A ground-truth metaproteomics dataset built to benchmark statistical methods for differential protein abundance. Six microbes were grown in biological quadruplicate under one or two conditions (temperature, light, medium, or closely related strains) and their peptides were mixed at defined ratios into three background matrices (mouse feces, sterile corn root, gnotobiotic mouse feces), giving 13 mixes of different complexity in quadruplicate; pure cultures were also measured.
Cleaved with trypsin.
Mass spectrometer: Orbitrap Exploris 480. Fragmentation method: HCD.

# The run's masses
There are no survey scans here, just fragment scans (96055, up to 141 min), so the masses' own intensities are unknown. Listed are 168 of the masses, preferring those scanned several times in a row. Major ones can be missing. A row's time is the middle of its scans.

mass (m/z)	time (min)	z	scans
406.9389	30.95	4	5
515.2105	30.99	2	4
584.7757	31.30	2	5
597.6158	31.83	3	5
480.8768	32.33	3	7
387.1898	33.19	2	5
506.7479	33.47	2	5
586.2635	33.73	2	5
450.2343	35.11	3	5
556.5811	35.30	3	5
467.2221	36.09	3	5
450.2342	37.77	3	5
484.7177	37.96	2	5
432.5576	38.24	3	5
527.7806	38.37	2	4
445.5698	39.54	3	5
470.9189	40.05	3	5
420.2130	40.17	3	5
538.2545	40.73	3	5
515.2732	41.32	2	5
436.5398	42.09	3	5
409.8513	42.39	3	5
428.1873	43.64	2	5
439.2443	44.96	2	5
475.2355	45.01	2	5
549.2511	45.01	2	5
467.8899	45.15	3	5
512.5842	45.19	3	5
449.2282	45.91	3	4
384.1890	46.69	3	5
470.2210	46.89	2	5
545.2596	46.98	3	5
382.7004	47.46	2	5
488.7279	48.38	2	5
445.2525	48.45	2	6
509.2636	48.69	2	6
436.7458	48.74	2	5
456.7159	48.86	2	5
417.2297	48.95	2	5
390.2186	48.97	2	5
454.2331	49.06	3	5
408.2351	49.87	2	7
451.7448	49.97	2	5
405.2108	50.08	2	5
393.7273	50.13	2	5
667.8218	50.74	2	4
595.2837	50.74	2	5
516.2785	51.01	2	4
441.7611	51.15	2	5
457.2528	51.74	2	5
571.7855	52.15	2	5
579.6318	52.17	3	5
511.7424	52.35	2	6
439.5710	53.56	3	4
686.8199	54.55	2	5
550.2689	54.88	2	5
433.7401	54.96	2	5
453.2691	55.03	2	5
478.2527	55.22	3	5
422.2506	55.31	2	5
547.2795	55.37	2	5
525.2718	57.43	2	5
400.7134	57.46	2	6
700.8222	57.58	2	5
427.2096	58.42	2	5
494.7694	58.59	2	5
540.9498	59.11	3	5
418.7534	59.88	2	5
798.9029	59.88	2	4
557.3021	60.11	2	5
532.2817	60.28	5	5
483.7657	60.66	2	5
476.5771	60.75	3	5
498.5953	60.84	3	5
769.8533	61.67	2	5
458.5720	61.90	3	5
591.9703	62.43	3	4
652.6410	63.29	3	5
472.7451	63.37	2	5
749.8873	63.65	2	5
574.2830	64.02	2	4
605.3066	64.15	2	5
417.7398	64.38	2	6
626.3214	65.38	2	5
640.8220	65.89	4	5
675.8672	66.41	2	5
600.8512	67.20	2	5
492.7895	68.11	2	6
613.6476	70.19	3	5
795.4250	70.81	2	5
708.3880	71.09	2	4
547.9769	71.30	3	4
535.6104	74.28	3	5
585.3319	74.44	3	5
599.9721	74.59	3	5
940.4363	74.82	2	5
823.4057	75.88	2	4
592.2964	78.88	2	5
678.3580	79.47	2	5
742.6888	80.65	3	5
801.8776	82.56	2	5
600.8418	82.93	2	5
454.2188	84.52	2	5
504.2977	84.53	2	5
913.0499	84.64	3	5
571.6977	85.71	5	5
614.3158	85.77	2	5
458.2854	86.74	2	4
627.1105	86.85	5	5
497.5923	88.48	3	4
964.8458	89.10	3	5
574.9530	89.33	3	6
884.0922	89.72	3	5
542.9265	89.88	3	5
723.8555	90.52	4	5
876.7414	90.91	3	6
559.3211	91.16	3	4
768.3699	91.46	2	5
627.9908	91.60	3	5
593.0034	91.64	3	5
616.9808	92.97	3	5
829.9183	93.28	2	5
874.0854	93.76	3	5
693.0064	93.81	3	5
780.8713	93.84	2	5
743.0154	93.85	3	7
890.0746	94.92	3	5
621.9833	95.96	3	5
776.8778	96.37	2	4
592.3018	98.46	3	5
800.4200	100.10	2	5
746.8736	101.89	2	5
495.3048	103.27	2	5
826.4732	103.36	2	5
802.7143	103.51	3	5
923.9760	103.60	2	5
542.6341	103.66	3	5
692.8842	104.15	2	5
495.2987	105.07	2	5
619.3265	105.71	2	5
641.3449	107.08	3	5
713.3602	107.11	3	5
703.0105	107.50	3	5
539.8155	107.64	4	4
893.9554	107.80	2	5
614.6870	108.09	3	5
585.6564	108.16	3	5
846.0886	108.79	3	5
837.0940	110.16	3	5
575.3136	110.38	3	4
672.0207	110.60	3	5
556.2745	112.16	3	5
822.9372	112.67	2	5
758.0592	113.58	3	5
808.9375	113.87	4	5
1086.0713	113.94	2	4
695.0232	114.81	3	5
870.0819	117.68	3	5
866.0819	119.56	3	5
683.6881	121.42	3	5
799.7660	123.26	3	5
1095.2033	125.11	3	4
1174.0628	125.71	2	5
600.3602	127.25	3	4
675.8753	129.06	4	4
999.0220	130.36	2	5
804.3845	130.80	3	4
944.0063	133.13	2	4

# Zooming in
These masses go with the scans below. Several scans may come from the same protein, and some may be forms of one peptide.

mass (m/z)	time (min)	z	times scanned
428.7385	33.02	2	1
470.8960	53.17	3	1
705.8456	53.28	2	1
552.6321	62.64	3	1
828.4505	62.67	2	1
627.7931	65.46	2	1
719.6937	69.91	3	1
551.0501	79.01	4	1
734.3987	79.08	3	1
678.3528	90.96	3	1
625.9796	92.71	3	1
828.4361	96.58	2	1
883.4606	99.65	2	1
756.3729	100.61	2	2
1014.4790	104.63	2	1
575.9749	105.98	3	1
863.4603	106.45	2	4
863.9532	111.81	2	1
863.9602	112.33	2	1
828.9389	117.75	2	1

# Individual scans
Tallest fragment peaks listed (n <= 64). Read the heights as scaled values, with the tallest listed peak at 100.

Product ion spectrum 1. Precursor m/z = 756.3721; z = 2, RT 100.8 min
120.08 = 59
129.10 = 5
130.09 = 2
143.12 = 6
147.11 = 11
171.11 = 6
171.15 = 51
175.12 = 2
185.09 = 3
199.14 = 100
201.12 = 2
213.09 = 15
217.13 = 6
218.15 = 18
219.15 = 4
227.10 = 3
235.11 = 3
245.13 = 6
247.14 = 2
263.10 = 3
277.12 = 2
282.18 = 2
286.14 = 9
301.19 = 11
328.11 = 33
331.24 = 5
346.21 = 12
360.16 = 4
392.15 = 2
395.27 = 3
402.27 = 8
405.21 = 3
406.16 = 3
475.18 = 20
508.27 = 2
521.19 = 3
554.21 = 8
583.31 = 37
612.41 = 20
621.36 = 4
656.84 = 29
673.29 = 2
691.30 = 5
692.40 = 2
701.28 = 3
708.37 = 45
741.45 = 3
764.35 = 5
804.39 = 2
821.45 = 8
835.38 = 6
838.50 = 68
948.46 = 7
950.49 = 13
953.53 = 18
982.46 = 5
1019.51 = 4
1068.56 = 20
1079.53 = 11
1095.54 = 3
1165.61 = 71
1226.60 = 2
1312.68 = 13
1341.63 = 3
Potential peptides: {"GLDFEEIPTTYAR": "very strong, 99%"}
Source protein: Etherase (RL1579, Q1MIY6, Rhizobium johnstonii)
What each peak is: immonium F at 120.08 | a2 at 143.12 | b2 at 171.11 | y1 at 175.12 | b3 at 286.14 | internal FEE at 406.16 | internal DFEE at 521.19 | b6-H2O at 673.29 | b6 at 691.30 | y6 at 708.37 | b7 at 804.39 | y7 at 821.45 | y8 at 950.49 | y9 at 1079.53 | y10 at 1226.60 | y11 at 1341.63
Likely also present: VVFPDDPEPIAIAK, charge 2, m/z 755.91; its peaks: y1 at 147.11 | b2 at 199.14 | y2 at 218.15 | y3 at 331.24 | b3 at 346.21 | y4 at 402.27 | y6 at 612.41 | y7 at 741.45 | y8 at 838.50 | y9 at 953.53 | y10 at 1068.56 | y11 at 1165.61 | y12 at 1312.68

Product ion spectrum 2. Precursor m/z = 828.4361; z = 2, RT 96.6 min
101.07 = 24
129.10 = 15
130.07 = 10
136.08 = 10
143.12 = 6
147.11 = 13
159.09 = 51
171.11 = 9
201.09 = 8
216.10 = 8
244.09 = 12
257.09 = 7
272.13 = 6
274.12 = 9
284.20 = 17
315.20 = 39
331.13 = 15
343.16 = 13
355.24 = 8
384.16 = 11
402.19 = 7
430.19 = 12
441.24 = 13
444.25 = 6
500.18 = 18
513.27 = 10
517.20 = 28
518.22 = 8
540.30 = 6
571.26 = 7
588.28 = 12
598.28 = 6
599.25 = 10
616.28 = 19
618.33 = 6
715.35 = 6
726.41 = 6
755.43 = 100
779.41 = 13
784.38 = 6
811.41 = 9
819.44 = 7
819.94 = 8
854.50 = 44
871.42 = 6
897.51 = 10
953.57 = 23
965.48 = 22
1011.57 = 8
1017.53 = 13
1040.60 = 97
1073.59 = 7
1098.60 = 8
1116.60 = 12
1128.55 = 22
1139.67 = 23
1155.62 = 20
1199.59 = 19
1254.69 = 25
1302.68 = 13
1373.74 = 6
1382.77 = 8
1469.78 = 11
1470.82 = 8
Potential peptides: {"WSQDVSVVPTLEPAK": "very strong, 99%"}
Source protein: Phosphatidic acid phosphatase type 2/haloperoxidase domain-containing protein (RL3742, Q1MCU8, Rhizobium johnstonii)
What each peak is: immonium Q at 101.07 | y1-H2O at 129.10 | y1 at 147.11 | immonium W at 159.09 | internal SQ at 216.10 | internal QD at 244.09 | b2 at 274.12 | y3 at 315.20 | internal SQD at 331.13 | internal QDV at 343.16 | b3-H2O at 384.16 | internal SQDV at 430.19 | internal PTLE at 441.24 | y4 at 444.25 | b4-NH3 at 500.18 | b4 at 517.20 | y5-NH3 at 540.30 | a5 at 588.28 | b5-NH3 at 599.25 | b5 at 616.28 | y7 at 755.43 | y8 at 854.50 | y9 at 953.57 | y10 at 1040.60 | y11 at 1139.67 | y12 at 1254.69 | y14 at 1469.78
Likely also present: GILAFGSNGPIAAGNAVK, charge 2, m/z 828.96; its peaks: b2 at 171.11 | b3 at 284.20 | b4 at 355.24 | y10 at 897.51 | b12 at 1098.60 | y13 at 1155.62 | y14 at 1302.68

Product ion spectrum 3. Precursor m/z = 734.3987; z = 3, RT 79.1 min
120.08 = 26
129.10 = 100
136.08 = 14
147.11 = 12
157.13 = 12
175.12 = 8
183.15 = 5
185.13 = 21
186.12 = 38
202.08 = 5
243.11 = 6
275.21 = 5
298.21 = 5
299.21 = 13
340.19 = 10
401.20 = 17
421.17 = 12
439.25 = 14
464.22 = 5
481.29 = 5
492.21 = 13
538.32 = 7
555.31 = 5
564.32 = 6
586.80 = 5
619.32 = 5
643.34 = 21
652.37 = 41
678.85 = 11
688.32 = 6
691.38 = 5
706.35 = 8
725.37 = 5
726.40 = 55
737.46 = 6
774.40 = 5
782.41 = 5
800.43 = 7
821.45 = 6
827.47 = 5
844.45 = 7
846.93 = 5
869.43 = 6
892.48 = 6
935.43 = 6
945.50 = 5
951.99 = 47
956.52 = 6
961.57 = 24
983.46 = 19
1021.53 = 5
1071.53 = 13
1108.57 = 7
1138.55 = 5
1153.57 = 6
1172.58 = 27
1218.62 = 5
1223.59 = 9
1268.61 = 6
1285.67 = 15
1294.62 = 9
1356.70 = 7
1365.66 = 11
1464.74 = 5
Potential peptides: {"LGKPLEVVAADSEAEKAAFGAK": "very strong, 99%"}
Source protein: Etherase (RL1579, Q1MIY6, Rhizobium johnstonii)
What each peak is: immonium F at 120.08 | y1-H2O at 129.10 | y1 at 147.11 | b3 at 299.21 | internal PLE at 340.19 | internal PLEV at 439.25 | b10-NH3 2+ at 481.29 | internal PLEVV at 538.32 | y6 at 564.32 | b7 at 737.46 | y16 2+ at 782.41 | y8 at 821.45 | y17 2+ at 846.93 | y9 at 892.48 | y19 2+ at 951.99 | b10-NH3 at 961.57 | y10 at 1021.53 | y11 at 1108.57 | y12 at 1223.59 | y13 at 1294.62 | y14 at 1365.66 | y15 at 1464.74
Likely also present: NSDGINYSMLAER, charge 2, m/z 735.34; its peaks: y1 at 175.12 | b2 at 202.08 | y5 at 619.32 | y6 at 706.35 | y8 at 983.46 | y10 at 1153.57

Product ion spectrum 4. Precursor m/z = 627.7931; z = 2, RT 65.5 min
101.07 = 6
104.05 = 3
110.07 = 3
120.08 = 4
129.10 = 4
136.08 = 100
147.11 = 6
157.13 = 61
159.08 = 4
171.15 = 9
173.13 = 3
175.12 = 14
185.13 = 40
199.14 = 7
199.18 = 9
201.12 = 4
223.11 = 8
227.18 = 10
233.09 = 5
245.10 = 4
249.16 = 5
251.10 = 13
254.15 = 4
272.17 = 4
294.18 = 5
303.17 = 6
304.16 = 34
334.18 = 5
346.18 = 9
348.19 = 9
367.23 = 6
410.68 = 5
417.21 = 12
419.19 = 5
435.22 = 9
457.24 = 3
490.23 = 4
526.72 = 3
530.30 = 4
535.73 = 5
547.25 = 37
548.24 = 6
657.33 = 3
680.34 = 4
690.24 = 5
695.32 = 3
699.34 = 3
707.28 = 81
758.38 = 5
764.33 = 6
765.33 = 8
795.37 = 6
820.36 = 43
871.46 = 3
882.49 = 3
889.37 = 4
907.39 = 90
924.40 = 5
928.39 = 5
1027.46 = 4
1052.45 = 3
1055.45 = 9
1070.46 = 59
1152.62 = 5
Potential peptides: {"ALYSLC[Carbamidomethyl]GADER": "very strong, 99%"}
Source protein: Etherase (RL1579, Q1MIY6, Rhizobium johnstonii)
What each peak is: immonium Y at 136.08 | a2 at 157.13 | internal SL-CO at 173.13 | y1 at 175.12 | b2 at 185.13 | internal SL at 201.12 | internal YS-CO at 223.11 | internal YS-H2O at 233.09 | internal YS at 251.10 | y2 at 304.16 | b3 at 348.19 | y7 2+ at 410.68 | b4-H2O at 417.21 | y3 at 419.19 | b4 at 435.22 | y4 at 490.23 | y9-H2O 2+ at 526.72 | b5-H2O at 530.30 | y9 2+ at 535.73 | y5 at 547.25 | y6 at 707.28 | y7 at 820.36 | y8-H2O at 889.37 | y8 at 907.39 | y9-H2O at 1052.45 | y9 at 1070.46

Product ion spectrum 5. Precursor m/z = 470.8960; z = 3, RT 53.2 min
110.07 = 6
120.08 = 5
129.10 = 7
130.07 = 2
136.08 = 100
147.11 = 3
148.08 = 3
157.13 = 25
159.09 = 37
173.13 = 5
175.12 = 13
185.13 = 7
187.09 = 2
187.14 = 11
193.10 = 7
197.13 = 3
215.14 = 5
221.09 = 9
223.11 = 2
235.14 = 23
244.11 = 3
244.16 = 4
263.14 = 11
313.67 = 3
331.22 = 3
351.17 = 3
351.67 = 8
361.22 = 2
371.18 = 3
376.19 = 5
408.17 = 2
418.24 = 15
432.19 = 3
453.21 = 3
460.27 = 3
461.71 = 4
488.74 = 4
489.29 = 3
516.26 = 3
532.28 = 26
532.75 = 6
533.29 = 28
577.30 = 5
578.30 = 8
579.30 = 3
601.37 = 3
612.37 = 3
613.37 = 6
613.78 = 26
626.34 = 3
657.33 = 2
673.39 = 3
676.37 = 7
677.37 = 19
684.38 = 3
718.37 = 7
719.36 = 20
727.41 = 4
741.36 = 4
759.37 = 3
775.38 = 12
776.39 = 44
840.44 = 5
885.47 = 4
Against scan 4, this peptide measures about 156.09 Da heavier. The peaks in common include that scan's b2 and y1. Shifted by that mass, divided by the ion's charge: scan 4's y7 2+ to 488.74 (y8 2+ here), y9 2+ to 613.78 (y10 2+ here).
Potential peptides: {"ALYSLC[Carbamidomethyl]GADERR": "strong, 95%"}
Source protein: Etherase (RL1579, Q1MIY6, Rhizobium johnstonii)
What each peak is: immonium Y at 136.08 | a2 at 157.13 | y1 at 175.12 | b2 at 185.13 | y2 at 331.22 | y7 2+ at 432.19 | y8 2+ at 488.74 | y10 2+ at 613.78
Likely also present: YGWNGSVR, charge 2, m/z 469.73; its peaks: b2 at 221.09 | y3 at 361.22 | y4 at 418.24 | y5 at 532.28 | y6 at 718.37 | y7 at 775.38

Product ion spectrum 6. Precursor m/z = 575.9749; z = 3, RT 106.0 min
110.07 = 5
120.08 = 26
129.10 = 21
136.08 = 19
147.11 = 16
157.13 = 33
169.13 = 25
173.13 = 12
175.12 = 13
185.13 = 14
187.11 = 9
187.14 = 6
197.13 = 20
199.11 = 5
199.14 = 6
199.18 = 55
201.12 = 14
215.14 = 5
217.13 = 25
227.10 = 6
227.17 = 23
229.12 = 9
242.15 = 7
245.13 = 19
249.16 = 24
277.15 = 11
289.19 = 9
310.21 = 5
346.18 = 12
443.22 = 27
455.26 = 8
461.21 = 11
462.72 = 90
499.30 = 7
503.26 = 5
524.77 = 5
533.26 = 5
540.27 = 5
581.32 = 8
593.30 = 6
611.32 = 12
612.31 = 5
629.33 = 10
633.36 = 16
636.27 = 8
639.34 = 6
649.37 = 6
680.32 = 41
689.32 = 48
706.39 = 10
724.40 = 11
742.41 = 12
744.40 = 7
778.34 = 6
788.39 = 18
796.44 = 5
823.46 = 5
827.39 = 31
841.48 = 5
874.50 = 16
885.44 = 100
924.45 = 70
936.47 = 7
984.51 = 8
Potential peptides: {"AIGGGVSSIVPVLDDNGR": "very strong, 99%"}
Source protein: Etherase (RL1579, Q1MIY6, Rhizobium johnstonii)
What each peak is: a2 at 157.13 | y1 at 175.12 | b2 at 185.13 | b3 at 242.15 | internal IVP at 310.21 | y3 at 346.18 | y8 2+ at 443.22 | b6 at 455.26 | y4 at 461.21 | internal PVLDD at 540.27 | b8-H2O at 611.32 | b8 at 629.33 | y6 at 689.32 | b9-H2O at 724.40 | b9 at 742.41 | y7 at 788.39 | b10-H2O at 823.46 | b10 at 841.48 | y8 at 885.44 | y9 at 984.51
Likely also present: LLPFFEDAAK, charge 2, m/z 575.81; its peaks: y1 at 147.11 | b2 at 227.17 | y3 at 289.19 | y5 at 533.26 | y6 at 680.32 | y7 at 827.39 | y8 at 924.45

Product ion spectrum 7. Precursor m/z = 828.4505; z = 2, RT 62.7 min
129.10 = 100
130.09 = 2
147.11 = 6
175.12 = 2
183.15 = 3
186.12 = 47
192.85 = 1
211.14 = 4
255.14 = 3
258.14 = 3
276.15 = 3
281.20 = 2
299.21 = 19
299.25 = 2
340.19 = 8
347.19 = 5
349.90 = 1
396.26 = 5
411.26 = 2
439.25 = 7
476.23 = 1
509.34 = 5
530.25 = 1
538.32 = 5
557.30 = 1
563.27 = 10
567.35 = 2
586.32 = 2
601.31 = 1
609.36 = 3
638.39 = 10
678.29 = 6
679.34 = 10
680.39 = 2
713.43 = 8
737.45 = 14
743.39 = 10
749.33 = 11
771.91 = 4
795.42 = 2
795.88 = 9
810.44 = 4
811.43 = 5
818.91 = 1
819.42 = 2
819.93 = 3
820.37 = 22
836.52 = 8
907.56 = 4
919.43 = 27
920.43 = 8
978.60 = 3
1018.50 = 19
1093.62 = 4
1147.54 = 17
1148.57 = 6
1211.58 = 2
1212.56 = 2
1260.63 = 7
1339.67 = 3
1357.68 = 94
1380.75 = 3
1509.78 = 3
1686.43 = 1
Against scan 3, this peptide measures about 545.29 Da lighter. Shared peaks include scan 3's b3, b7 and y1. Shifted by that mass: that scan's y9 to 347.19 (y3 here), y11 to 563.27 (y5 here), y12 to 678.29 (y6 here), y13 to 749.33 (y7 here), y14 to 820.37 (y8 here).
Potential peptides: {"LGKPLEVVAADSEAEK": "very strong, 99%"}
Source protein: Etherase (RL1579, Q1MIY6, Rhizobium johnstonii)
What each peak is: y1-H2O at 129.10 | y1-NH3 at 130.09 | y1 at 147.11 | internal PL-CO at 183.15 | internal GK at 186.12 | internal PL at 211.14 | y2-H2O at 258.14 | y2 at 276.15 | b3-H2O at 281.20 | b3 at 299.21 | internal PLE at 340.19 | y3 at 347.19 | b4 at 396.26 | internal PLEV at 439.25 | y4 at 476.23 | b5 at 509.34 | internal PLEVV at 538.32 | y5 at 563.27 | internal PLEVVA at 609.36 | b6 at 638.39 | y6 at 678.29 | y13 2+ at 679.34 | b7 at 737.45 | y14 2+ at 743.39 | y7 at 749.33 | y15 2+ at 771.91 | prec-NH3 2+ at 819.93 | y8 at 820.37 | b8 at 836.52 | b9 at 907.56 | y9 at 919.43 | b10 at 978.60 | y10 at 1018.50 | b11 at 1093.62 | y11 at 1147.54 | y12 at 1260.63 | y13-H2O at 1339.67 | y13 at 1357.68 | b15 at 1509.78

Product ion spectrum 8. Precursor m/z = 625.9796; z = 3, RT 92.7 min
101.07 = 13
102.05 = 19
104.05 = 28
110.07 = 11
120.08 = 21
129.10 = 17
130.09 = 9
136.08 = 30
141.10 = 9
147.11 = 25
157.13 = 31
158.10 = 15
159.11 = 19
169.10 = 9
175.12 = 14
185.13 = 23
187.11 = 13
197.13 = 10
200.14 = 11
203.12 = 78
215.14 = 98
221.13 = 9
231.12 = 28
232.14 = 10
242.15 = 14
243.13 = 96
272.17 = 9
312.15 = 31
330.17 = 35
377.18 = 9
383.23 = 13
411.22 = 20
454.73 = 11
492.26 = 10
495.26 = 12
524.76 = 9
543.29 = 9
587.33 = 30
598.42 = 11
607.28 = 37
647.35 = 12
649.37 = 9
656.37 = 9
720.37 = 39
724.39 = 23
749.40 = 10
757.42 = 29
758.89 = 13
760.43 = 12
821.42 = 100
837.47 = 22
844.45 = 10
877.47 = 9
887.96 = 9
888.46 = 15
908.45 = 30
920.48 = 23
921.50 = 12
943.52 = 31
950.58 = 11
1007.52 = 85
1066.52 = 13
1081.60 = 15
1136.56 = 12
Potential peptides: {"MVEGYSQMIIHPAIMR": "strong, 90%"}
Source protein: Etherase (RL1579, Q1MIY6, Rhizobium johnstonii)
What each peak is: immonium Q at 101.07 | immonium E at 102.05 | immonium M at 104.05 | immonium H at 110.07 | immonium Y at 136.08 | y1 at 175.12 | a2 at 203.12 | b2 at 231.12 | y5 at 587.33 | y6 at 724.39 | y13 2+ at 758.89 | y7 at 837.47 | y9 at 1081.60
Likely also present: LESVTLDM[Oxidation]LGR, charge 2, m/z 625.32; its peaks: y2 at 232.14 | b2 at 243.13 | b3 at 330.17 | y4 at 492.26 | y6 at 720.37 | y7 at 821.42 | y8 at 920.48 | y9 at 1007.52 | y10 at 1136.56

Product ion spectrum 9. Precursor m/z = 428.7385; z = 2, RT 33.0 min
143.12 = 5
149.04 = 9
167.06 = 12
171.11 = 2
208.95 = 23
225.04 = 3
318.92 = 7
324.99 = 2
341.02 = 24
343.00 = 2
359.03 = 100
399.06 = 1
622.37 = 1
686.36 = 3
Potential peptides: {"AVM[Oxidation]ALAHK": "weak, 60%"}
Source protein: Etherase (RL1579, Q1MIY6, Rhizobium johnstonii), if the peptide is right
What each peak is: a2 at 143.12 | b2 at 171.11 | y6-CH4SO at 622.37 | y6 at 686.36

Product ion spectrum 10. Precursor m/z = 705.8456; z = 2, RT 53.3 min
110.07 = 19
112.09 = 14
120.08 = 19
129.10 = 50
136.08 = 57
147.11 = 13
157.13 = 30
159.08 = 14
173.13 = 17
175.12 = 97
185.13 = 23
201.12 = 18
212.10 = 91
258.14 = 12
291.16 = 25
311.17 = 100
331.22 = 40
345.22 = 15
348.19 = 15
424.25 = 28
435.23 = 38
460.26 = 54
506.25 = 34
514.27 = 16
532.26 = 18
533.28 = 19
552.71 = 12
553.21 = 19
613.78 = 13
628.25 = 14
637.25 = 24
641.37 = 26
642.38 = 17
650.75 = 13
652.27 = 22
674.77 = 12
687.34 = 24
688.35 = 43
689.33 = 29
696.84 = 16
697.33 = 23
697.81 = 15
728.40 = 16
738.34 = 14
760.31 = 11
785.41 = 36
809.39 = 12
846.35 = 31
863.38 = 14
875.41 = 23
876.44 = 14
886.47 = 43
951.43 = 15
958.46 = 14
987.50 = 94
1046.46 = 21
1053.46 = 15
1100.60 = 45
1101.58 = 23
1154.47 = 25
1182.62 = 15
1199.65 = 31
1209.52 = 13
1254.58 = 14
Same neutral mass as scan 5, at another charge and at about the same time. Recurring here: scan 5's b2, y1, y2 and y10 2+.
Potential peptides: {"ALYSLC[Carbamidomethyl]GADERR": "very strong, 99%"}
Source protein: Etherase (RL1579, Q1MIY6, Rhizobium johnstonii)
What each peak is: immonium R-NH3 at 112.09 | immonium Y at 136.08 | a2 at 157.13 | y1 at 175.12 | b2 at 185.13 | y2 at 331.22 | b3 at 348.19 | y3 at 460.26 | y9 2+ at 532.26 | y10 2+ at 613.78 | prec-H2O 2+ at 696.84 | prec-NH3 2+ at 697.33 | y7-NH3 at 846.35 | y7 at 863.38 | b9 at 951.43 | y8-H2O at 958.46 | y9-NH3 at 1046.46 | y10-NH3 at 1209.52

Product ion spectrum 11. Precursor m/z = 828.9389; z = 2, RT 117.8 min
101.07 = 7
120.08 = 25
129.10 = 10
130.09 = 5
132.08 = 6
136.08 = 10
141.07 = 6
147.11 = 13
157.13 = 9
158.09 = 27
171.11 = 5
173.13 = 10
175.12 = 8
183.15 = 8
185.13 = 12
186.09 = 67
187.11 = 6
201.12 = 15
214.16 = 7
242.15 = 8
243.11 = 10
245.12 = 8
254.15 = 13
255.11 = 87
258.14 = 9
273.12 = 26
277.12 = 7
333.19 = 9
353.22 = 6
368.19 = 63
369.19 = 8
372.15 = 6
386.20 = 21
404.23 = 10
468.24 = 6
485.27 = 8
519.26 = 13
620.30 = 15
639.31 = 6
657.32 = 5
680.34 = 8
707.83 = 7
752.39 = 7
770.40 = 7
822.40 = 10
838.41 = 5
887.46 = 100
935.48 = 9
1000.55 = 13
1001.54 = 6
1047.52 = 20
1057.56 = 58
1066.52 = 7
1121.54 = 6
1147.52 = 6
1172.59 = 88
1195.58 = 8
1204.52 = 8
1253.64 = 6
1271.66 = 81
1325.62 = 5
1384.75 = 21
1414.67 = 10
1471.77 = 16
Potential peptides: {"NASIVDGLGPLTDAWK": "strong, 90%"}
Source protein: Phosphatidic acid phosphatase type 2/haloperoxidase domain-containing protein (RL3742, Q1MCU8, Rhizobium johnstonii)
What each peak is: y1-H2O at 129.10 | y1-NH3 at 130.09 | y1 at 147.11 | a2 at 158.09 | internal GL at 171.11 | internal SI-CO at 173.13 | b2 at 186.09 | internal SI at 201.12 | a3 at 245.12 | b3-H2O at 255.11 | b3 at 273.12 | y2 at 333.19 | b4-H2O at 368.19 | b4 at 386.20 | y3 at 404.23 | b5-NH3 at 468.24 | b5 at 485.27 | y4 at 519.26 | y5 at 620.30 | b7-H2O at 639.31 | b7 at 657.32 | b8-H2O at 752.39 | b8 at 770.40 | y8 at 887.46 | y9 at 1000.55 | y10 at 1057.56 | y11 at 1172.59 | b13 at 1253.64 | y12 at 1271.66 | y13 at 1384.75 | y14 at 1471.77

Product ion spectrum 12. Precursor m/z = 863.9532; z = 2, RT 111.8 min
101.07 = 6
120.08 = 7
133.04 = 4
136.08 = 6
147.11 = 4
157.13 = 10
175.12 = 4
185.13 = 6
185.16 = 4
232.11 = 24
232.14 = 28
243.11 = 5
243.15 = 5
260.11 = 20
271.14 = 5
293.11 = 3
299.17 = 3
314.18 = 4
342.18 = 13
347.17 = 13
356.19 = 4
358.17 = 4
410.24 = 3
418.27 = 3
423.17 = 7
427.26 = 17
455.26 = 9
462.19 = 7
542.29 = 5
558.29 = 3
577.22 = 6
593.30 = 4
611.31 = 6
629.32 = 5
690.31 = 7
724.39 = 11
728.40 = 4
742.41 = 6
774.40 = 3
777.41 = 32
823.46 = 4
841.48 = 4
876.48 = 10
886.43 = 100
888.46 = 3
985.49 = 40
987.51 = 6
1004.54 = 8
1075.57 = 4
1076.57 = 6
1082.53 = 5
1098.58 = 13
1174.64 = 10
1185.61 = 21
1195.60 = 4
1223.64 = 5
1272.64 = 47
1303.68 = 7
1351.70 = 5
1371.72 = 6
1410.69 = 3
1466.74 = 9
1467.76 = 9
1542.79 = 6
Against scan 6, this peptide measures about 0.99 Da heavier. Shared peaks include that scan's b2, b6, b8, b9, b10 and y1. Moved by the same mass: that scan's y3 to 347.17, y4 to 462.19, y6 to 690.31, y8 to 886.43, y9 to 985.49.
Potential peptides: {"AIGGGVSSIVPVLDDN[Deamidated]GR": "very strong, 99%"}
Source protein: Etherase (RL1579, Q1MIY6, Rhizobium johnstonii)
What each peak is: a2 at 157.13 | y1 at 175.12 | b2 at 185.13 | y2 at 232.14 | internal GGGV at 271.14 | b4 at 299.17 | y3 at 347.17 | b5 at 356.19 | a6 at 427.26 | b6 at 455.26 | y4 at 462.19 | b7 at 542.29 | y5 at 577.22 | y11 2+ at 593.30 | b8-H2O at 611.31 | b8 at 629.32 | y6 at 690.31 | b9-H2O at 724.39 | b9 at 742.41 | b10-H2O at 823.46 | b10 at 841.48 | y8 at 886.43 | y9 at 985.49 | y10 at 1098.58 | y11 at 1185.61 | y12 at 1272.64 | y13 at 1371.72 | y15-H2O at 1467.76 | y16 at 1542.79

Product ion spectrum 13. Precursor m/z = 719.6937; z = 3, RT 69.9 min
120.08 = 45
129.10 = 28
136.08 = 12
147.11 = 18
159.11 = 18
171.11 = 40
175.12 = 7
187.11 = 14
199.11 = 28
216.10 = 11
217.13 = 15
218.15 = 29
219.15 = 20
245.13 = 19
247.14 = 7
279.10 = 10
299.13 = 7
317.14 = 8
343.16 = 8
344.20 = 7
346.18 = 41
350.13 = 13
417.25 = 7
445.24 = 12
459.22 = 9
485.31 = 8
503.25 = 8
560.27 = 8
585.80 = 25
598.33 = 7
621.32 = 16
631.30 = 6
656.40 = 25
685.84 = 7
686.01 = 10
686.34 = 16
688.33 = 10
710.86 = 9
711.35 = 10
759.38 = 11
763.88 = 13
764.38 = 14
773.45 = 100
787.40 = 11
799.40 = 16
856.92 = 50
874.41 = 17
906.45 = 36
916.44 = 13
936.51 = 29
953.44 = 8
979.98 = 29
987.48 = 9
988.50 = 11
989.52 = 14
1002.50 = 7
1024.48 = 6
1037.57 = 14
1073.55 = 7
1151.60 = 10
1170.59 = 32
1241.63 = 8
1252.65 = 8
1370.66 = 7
Potential peptides: {"TPFVDAGVEAPAKDNC[Carbamidomethyl]PAVAK": "very strong, 99%"}
Source protein: Phosphatidic acid phosphatase type 2/haloperoxidase domain-containing protein (RL3742, Q1MCU8, Rhizobium johnstonii)
What each peak is: immonium F at 120.08 | y1-H2O at 129.10 | y1 at 147.11 | y3 2+ at 159.11 | a2 at 171.11 | b2 at 199.11 | internal PF-CO at 217.13 | y2 at 218.15 | internal FV-CO at 219.15 | internal PF at 245.13 | internal FV at 247.14 | internal VDAG at 343.16 | b3 at 346.18 | a4 at 417.25 | b4 at 445.24 | y5 at 485.31 | b5 at 560.27 | y11 2+ at 585.80 | y12 2+ at 621.32 | b6 at 631.30 | y13 2+ at 685.84 | y20 3+ at 686.01 | y20 3+ iso1 at 686.34 | b7 at 688.33 | y7 at 759.38 | y15 2+ at 763.88 | y15 2+ iso1 at 764.38 | b8 at 787.40 | y16 2+ at 799.40 | y17 2+ at 856.92 | y8 at 874.41 | y18 2+ at 906.45 | b9 at 916.44 | y19 2+ at 979.98 | b10 at 987.48 | y9 at 1002.50 | y10 at 1073.55 | y11 at 1170.59 | y12 at 1241.63 | y13 at 1370.66
Likely also present: SVTNTYPTITSVR, charge 2, m/z 719.88; its peaks: y1 at 175.12 | b2 at 187.11 | b5 at 503.25 | y7 at 773.45 | y8 at 936.51 | y9 at 1037.57 | y10 at 1151.60 | y11 at 1252.65

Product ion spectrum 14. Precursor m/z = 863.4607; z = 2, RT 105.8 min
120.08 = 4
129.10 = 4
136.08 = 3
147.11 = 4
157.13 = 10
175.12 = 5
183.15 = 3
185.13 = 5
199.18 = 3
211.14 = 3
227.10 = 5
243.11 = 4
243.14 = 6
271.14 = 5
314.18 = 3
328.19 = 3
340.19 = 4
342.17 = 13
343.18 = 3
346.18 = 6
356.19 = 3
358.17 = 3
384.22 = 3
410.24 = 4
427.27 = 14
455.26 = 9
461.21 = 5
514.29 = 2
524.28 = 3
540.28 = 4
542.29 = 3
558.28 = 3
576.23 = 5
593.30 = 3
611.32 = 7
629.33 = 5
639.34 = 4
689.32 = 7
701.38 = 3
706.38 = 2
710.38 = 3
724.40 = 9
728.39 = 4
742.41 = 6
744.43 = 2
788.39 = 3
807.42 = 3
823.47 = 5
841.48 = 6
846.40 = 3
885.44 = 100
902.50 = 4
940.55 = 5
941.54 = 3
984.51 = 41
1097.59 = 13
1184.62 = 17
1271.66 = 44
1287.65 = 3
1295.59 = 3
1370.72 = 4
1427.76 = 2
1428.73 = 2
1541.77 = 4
The same neutral mass as scan 6, at another charge and at about the same time. The peaks in common include scan 6's b10, y1, y3, y4, y6, y7, y8 and y9.
Potential peptides: {"AIGGGVSSIVPVLDDNGR": "very strong, 99%"}
Source protein: Etherase (RL1579, Q1MIY6, Rhizobium johnstonii)
What each peak is: a2 at 157.13 | y1 at 175.12 | b2 at 185.13 | internal GGGV at 271.14 | a5 at 328.19 | y3 at 346.18 | b5 at 356.19 | a6 at 427.27 | b6 at 455.26 | y4 at 461.21 | a7 at 514.29 | b7-H2O at 524.28 | b7 at 542.29 | y5 at 576.23 | b8-H2O at 611.32 | b8 at 629.33 | y6 at 689.32 | b9-H2O at 724.40 | b9 at 742.41 | y7 at 788.39 | b10-H2O at 823.47 | b10 at 841.48 | y8 at 885.44 | y9 at 984.51 | y10 at 1097.59 | y11 at 1184.62 | y12 at 1271.66 | y13 at 1370.72 | y14 at 1427.76 | y16 at 1541.77

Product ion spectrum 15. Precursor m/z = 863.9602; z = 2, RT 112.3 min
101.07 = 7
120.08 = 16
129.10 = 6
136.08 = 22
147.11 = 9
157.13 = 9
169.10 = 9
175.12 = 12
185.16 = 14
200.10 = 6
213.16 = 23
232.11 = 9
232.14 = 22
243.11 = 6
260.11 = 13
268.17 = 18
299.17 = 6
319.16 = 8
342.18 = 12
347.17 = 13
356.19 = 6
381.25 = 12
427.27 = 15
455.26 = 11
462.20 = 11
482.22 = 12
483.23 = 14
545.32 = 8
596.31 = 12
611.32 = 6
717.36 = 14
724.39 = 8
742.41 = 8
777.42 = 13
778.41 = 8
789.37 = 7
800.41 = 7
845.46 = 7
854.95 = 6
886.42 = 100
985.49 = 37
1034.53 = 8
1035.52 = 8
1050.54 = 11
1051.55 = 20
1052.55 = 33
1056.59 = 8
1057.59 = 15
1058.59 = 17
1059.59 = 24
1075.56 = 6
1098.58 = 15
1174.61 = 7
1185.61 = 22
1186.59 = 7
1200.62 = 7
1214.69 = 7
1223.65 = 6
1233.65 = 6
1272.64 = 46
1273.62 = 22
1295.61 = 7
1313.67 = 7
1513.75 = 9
The same precursor as scan 12. Shared peaks include scan 12's y2, y3, y4, y8, y9, y10, y11 and y12.
Potential peptides: {"AIGGGVSSIVPVLDDN[Deamidated]GR": "strong, 90%"}
Source protein: Etherase (RL1579, Q1MIY6, Rhizobium johnstonii)
What each peak is: a2 at 157.13 | y1 at 175.12 | y2 at 232.14 | b4 at 299.17 | y3 at 347.17 | b5 at 356.19 | a6 at 427.27 | b6 at 455.26 | y4 at 462.20 | b8-H2O at 611.32 | b9-H2O at 724.39 | b9 at 742.41 | y7 at 789.37 | prec-H2O 2+ at 854.95 | y8 at 886.42 | y9 at 985.49 | y10 at 1098.58 | y11 at 1185.61 | y12 at 1272.64

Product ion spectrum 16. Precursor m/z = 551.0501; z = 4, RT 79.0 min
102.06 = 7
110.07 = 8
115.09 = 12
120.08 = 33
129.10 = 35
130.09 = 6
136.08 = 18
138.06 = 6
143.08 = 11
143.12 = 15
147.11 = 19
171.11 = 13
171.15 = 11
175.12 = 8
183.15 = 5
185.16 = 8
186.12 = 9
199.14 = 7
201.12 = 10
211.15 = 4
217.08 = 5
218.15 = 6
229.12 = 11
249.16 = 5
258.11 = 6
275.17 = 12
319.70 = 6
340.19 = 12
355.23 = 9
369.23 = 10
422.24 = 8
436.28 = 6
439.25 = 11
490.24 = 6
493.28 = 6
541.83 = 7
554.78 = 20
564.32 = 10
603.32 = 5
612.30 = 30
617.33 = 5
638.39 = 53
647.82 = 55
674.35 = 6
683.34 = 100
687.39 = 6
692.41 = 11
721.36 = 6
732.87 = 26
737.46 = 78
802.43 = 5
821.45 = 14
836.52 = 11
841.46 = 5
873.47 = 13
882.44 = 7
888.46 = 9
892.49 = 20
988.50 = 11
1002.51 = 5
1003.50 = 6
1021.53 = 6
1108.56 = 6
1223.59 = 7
Same neutral mass as scan 3, in a different charge state and at about the same time. Shared peaks include that scan's b7, y1, y6, y8, y9, y10, y11 and y12.
Potential peptides: {"LGKPLEVVAADSEAEKAAFGAK": "very strong, 99%"}
Source protein: Etherase (RL1579, Q1MIY6, Rhizobium johnstonii)
What each peak is: immonium E at 102.06 | internal AA-CO at 115.09 | immonium F at 120.08 | y1-H2O at 129.10 | y1-NH3 at 130.09 | internal AA at 143.08 | a2 at 143.12 | y1 at 147.11 | b2 at 171.11 | internal VV-CO at 171.15 | internal PL-CO at 183.15 | internal GK at 186.12 | internal VV at 199.14 | y2-NH3 at 201.12 | internal PL at 211.15 | internal SE at 217.08 | y2 at 218.15 | internal EV at 229.12 | internal AAD at 258.11 | y3 at 275.17 | b6 2+ at 319.70 | internal PLE at 340.19 | b7 2+ at 369.23 | y4 at 422.24 | internal PLEV at 439.25 | y5 at 493.28 | y11 2+ at 554.78 | y6 at 564.32 | y12 2+ at 612.30 | b6 at 638.39 | y13 2+ at 647.82 | y14 2+ at 683.34 | y7 at 692.41 | y15 2+ at 732.87 | b7 at 737.46 | y8 at 821.45 | b8 at 836.52 | y9 at 892.49 | y10 at 1021.53 | y11 at 1108.56 | y12 at 1223.59

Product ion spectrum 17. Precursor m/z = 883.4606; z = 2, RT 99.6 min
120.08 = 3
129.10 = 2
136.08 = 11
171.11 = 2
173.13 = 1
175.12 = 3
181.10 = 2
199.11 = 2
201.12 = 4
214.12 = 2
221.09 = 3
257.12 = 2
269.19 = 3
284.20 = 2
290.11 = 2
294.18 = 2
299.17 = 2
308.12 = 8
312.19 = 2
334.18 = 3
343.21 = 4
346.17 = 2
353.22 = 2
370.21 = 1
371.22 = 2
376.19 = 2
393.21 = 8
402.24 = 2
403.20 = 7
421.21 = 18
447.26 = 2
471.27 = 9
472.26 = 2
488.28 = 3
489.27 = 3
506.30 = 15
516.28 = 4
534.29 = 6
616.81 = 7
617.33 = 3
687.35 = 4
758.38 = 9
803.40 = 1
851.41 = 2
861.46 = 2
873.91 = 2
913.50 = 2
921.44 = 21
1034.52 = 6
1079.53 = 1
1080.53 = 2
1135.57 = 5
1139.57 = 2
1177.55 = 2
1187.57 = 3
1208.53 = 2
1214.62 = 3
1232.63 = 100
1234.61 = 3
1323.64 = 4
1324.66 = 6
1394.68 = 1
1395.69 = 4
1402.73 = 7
Potential peptides: {"LSYGLPTIYATDQPAR": "very strong, 99%"}
Source protein: Phosphatidic acid phosphatase type 2/haloperoxidase domain-containing protein (RL3742, Q1MCU8, Rhizobium johnstonii)
What each peak is: immonium Y at 136.08 | internal GL at 171.11 | a2 at 173.13 | y1 at 175.12 | internal PT-H2O at 181.10 | internal PT at 199.11 | b2 at 201.12 | internal YG at 221.09 | internal SYG-H2O at 290.11 | internal LPT-H2O at 294.18 | internal SYG at 308.12 | internal LPT at 312.19 | internal YGL at 334.18 | y3 at 343.21 | b3-H2O at 346.17 | a4 at 393.21 | b4-H2O at 403.20 | b4 at 421.21 | y4 at 471.27 | a5 at 506.30 | b5-H2O at 516.28 | b5 at 534.29 | y11 2+ at 616.81 | y7 at 758.38 | y8 at 921.44 | y9 at 1034.52 | y10 at 1135.57 | y11-H2O at 1214.62 | y11 at 1232.63 | y13 at 1402.73

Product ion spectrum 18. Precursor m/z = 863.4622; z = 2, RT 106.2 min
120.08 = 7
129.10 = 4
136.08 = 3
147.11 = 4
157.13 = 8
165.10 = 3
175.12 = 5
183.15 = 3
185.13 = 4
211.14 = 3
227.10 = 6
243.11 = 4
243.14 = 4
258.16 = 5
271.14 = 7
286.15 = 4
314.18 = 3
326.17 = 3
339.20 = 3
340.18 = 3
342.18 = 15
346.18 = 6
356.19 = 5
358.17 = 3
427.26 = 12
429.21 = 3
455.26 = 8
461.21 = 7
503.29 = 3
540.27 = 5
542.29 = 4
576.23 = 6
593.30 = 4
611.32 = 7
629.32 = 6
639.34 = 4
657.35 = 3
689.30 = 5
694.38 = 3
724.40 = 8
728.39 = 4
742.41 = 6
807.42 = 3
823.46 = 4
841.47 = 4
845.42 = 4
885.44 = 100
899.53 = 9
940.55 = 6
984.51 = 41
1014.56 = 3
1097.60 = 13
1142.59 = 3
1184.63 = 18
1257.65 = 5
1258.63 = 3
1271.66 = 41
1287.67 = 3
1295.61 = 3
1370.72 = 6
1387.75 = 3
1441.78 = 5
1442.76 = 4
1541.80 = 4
Same precursor as scan 14 and at about the same time. The peaks in common include that scan's y5, y8, y9, y10, y11, y12, y13 and y16.
Potential peptides: {"AIGGGVSSIVPVLDDNGR": "very strong, 99%"}
Source protein: Etherase (RL1579, Q1MIY6, Rhizobium johnstonii)
What each peak is: a2 at 157.13 | y1 at 175.12 | b2 at 185.13 | internal GGGV at 271.14 | y3 at 346.18 | b5 at 356.19 | a6 at 427.26 | b6 at 455.26 | y4 at 461.21 | b7 at 542.29 | y5 at 576.23 | b8-H2O at 611.32 | b8 at 629.32 | b9-H2O at 724.40 | b9 at 742.41 | b10-H2O at 823.46 | b10 at 841.47 | y8 at 885.44 | y9 at 984.51 | y10 at 1097.60 | y11 at 1184.63 | y12 at 1271.66 | y13 at 1370.72 | y16 at 1541.80

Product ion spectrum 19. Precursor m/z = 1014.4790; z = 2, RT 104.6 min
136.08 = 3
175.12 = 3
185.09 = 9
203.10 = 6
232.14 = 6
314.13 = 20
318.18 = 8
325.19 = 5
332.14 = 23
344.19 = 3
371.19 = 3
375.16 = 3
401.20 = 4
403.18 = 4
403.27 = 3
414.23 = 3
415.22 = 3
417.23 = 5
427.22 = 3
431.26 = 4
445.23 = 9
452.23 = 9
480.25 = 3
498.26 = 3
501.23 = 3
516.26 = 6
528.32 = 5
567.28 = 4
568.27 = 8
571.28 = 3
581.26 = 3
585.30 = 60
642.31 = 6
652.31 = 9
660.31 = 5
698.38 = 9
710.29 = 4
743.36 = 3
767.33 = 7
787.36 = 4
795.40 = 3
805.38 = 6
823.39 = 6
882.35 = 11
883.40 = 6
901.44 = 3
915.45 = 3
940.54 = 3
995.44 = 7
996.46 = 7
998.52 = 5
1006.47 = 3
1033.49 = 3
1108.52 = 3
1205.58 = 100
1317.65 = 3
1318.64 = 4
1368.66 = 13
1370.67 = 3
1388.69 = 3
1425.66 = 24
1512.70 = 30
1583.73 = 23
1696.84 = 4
Potential peptides: {"TTEIASGYPLLDDAEGYGR": "weak, 50%", "TTEIASGYPLIDDAEGYGR": "weak, 50%"}
The sequence fits with Ile and with Leu.
Source protein: Phosphatidic acid phosphatase type 2/haloperoxidase domain-containing protein (RL3742, Q1MCU8, Rhizobium johnstonii)
What each peak is (best match): immonium Y at 136.08 | y1 at 175.12 | b2-H2O at 185.09 | b2 at 203.10 | y2 at 232.14 | b3-H2O at 314.13 | b3 at 332.14 | internal EIAS at 401.20 | internal TEIA at 415.22 | a4 at 417.23 | b4-H2O at 427.22 | b4 at 445.23 | y4 at 452.23 | b5-H2O at 498.26 | b5 at 516.26 | y5 at 581.26 | b6-H2O at 585.30 | b7-H2O at 642.31 | y6 at 652.31 | b7 at 660.31 | y7 at 767.33 | b8-H2O at 805.38 | b8 at 823.39 | y8 at 882.35 | y9 at 995.44 | y10 at 1108.52 | y11 at 1205.58 | y12 at 1368.66 | y13 at 1425.66 | y14 at 1512.70 | y15 at 1583.73 | y16 at 1696.84

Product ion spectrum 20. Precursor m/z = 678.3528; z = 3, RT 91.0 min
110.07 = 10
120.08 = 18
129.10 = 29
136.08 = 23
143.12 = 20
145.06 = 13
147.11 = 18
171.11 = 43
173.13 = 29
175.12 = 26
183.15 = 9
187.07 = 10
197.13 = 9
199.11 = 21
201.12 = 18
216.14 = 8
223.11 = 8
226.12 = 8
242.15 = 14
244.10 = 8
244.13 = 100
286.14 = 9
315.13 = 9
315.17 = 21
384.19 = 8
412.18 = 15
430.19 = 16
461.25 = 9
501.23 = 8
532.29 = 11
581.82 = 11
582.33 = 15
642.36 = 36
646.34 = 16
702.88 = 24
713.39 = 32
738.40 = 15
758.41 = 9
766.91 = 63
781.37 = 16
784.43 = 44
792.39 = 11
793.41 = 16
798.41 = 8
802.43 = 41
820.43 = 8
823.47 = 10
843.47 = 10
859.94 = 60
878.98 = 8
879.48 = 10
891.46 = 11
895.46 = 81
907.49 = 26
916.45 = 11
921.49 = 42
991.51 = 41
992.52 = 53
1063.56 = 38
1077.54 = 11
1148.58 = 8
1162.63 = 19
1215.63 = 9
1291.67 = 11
Potential peptides: {"SGVADAGALEVAAHAAPLAADR": "weak, 50%", "SGVADAGALEVAAHAAPIAADR": "weak, 50%"}
The sequence fits with Ile and with Leu.
Source protein: Phosphatidic acid phosphatase type 2/haloperoxidase domain-containing protein (RL3742, Q1MCU8, Rhizobium johnstonii)
What each peak is (best match): immonium H at 110.07 | internal VA-CO at 143.12 | b2 at 145.06 | internal VA at 171.11 | y1 at 175.12 | internal AD at 187.07 | a3 at 216.14 | b3-H2O at 226.12 | internal GAL at 242.15 | b3 at 244.13 | internal VAD at 286.14 | internal ADAG at 315.13 | b4 at 315.17 | b5-H2O at 412.18 | b5 at 430.19 | y9 2+ at 461.25 | b6 at 501.23 | y11 2+ at 532.29 | y12 2+ at 581.82 | y6 at 642.36 | y13 2+ at 646.34 | y14 2+ at 702.88 | y7 at 713.39 | y15 2+ at 738.40 | y16 2+ at 766.91 | y8 at 784.43 | y17 2+ at 802.43 | y18 2+ at 859.94 | y19 2+ at 895.46 | y9 at 921.49 | y10 at 992.52 | y11 at 1063.56 | y12 at 1162.63 | y13 at 1291.67

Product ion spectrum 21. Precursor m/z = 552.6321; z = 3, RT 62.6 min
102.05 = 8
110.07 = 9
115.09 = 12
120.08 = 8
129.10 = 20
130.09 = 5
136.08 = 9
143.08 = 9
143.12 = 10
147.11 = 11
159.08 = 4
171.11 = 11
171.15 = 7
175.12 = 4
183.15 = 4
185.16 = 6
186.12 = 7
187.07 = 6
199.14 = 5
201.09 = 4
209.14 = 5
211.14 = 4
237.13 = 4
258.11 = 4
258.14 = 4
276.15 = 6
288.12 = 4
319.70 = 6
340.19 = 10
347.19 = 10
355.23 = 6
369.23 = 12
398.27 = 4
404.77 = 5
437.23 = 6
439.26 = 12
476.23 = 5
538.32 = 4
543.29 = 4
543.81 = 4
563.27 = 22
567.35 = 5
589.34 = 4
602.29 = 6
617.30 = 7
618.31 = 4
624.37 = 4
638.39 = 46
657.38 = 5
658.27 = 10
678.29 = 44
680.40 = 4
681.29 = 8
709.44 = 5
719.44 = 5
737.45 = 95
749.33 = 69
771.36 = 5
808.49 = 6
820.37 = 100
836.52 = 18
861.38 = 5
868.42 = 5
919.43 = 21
The same neutral mass as scan 7, at another charge and at about the same time. Recurring here: that scan's y2, y3, y4, y5, y6, y7, y8 and y9.
Potential peptides: {"LGKPLEVVAADSEAEK": "very strong, 99%"}
Source protein: Etherase (RL1579, Q1MIY6, Rhizobium johnstonii)
What each peak is: immonium E at 102.05 | internal AA-CO at 115.09 | y1-H2O at 129.10 | y1-NH3 at 130.09 | internal AA at 143.08 | a2 at 143.12 | y1 at 147.11 | internal AD-CO at 159.08 | b2 at 171.11 | internal VV-CO at 171.15 | internal PL-CO at 183.15 | internal GK at 186.12 | internal AD at 187.07 | internal VV at 199.14 | internal EA at 201.09 | internal PL at 211.14 | internal AAD at 258.11 | y2-H2O at 258.14 | y2 at 276.15 | internal SEA at 288.12 | b6 2+ at 319.70 | internal PLE at 340.19 | y3 at 347.19 | b7 2+ at 369.23 | internal PLEV at 439.26 | y4 at 476.23 | internal PLEVV at 538.32 | y5 at 563.27 | b6 at 638.39 | y6 at 678.29 | b7-H2O at 719.44 | b7 at 737.45 | y7 at 749.33 | y8 at 820.37 | b8 at 836.52 | y9 at 919.43

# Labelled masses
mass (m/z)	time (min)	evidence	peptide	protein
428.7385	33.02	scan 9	AVM[Oxidation]ALAHK (uncertain)	Etherase (Q1MIY6), if the peptide is right
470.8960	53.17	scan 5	ALYSLC[Carbamidomethyl]GADERR	Etherase (Q1MIY6)
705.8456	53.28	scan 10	ALYSLC[Carbamidomethyl]GADERR	Etherase (Q1MIY6)
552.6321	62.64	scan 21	LGKPLEVVAADSEAEK	Etherase (Q1MIY6)
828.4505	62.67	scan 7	LGKPLEVVAADSEAEK	Etherase (Q1MIY6)
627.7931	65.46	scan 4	ALYSLC[Carbamidomethyl]GADER	Etherase (Q1MIY6)
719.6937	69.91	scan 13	TPFVDAGVEAPAKDNC[Carbamidomethyl]PAVAK	Phosphatidic acid phosphatase type 2/haloperoxidase domain-containing protein (Q1MCU8)
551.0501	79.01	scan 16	LGKPLEVVAADSEAEKAAFGAK	Etherase (Q1MIY6)
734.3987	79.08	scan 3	LGKPLEVVAADSEAEKAAFGAK	Etherase (Q1MIY6)
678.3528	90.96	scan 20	SGVADAGALEVAAHAAPLAADR (I or L uncertain)	Phosphatidic acid phosphatase type 2/haloperoxidase domain-containing protein (Q1MCU8)
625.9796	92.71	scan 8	MVEGYSQMIIHPAIMR	Etherase (Q1MIY6)
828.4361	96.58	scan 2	WSQDVSVVPTLEPAK	Phosphatidic acid phosphatase type 2/haloperoxidase domain-containing protein (Q1MCU8)
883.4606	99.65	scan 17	LSYGLPTIYATDQPAR	Phosphatidic acid phosphatase type 2/haloperoxidase domain-containing protein (Q1MCU8)
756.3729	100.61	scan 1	GLDFEEIPTTYAR	Etherase (Q1MIY6)
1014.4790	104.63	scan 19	TTEIASGYPLLDDAEGYGR (I or L uncertain)	Phosphatidic acid phosphatase type 2/haloperoxidase domain-containing protein (Q1MCU8)
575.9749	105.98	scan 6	AIGGGVSSIVPVLDDNGR	Etherase (Q1MIY6)
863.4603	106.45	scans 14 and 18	AIGGGVSSIVPVLDDNGR	Etherase (Q1MIY6)
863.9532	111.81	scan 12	AIGGGVSSIVPVLDDN[Deamidated]GR	Etherase (Q1MIY6)
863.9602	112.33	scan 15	AIGGGVSSIVPVLDDN[Deamidated]GR	Etherase (Q1MIY6)
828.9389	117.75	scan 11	NASIVDGLGPLTDAWK	Phosphatidic acid phosphatase type 2/haloperoxidase domain-containing protein (Q1MCU8)

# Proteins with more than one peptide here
- Scans 1, 3, 4, 5, 6, 7, 8, 10, 12, 14, 15, 16, 18 and 21: 7 peptides of Etherase (RL1579, Q1MIY6, Rhizobium johnstonii). These scans cover residues 4-15, 32-44, 47-64, 98-113 and 139-160 of its 229 residues. Scan 9 may belong here too.
- Scans 2, 11, 13, 17, 19 and 20: 6 peptides of Phosphatidic acid phosphatase type 2/haloperoxidase domain-containing protein (RL3742, Q1MCU8, Rhizobium johnstonii). These scans cover residues 114-134, 186-201, 278-292, 389-410, 425-440 and 467-485 of its 675 residues.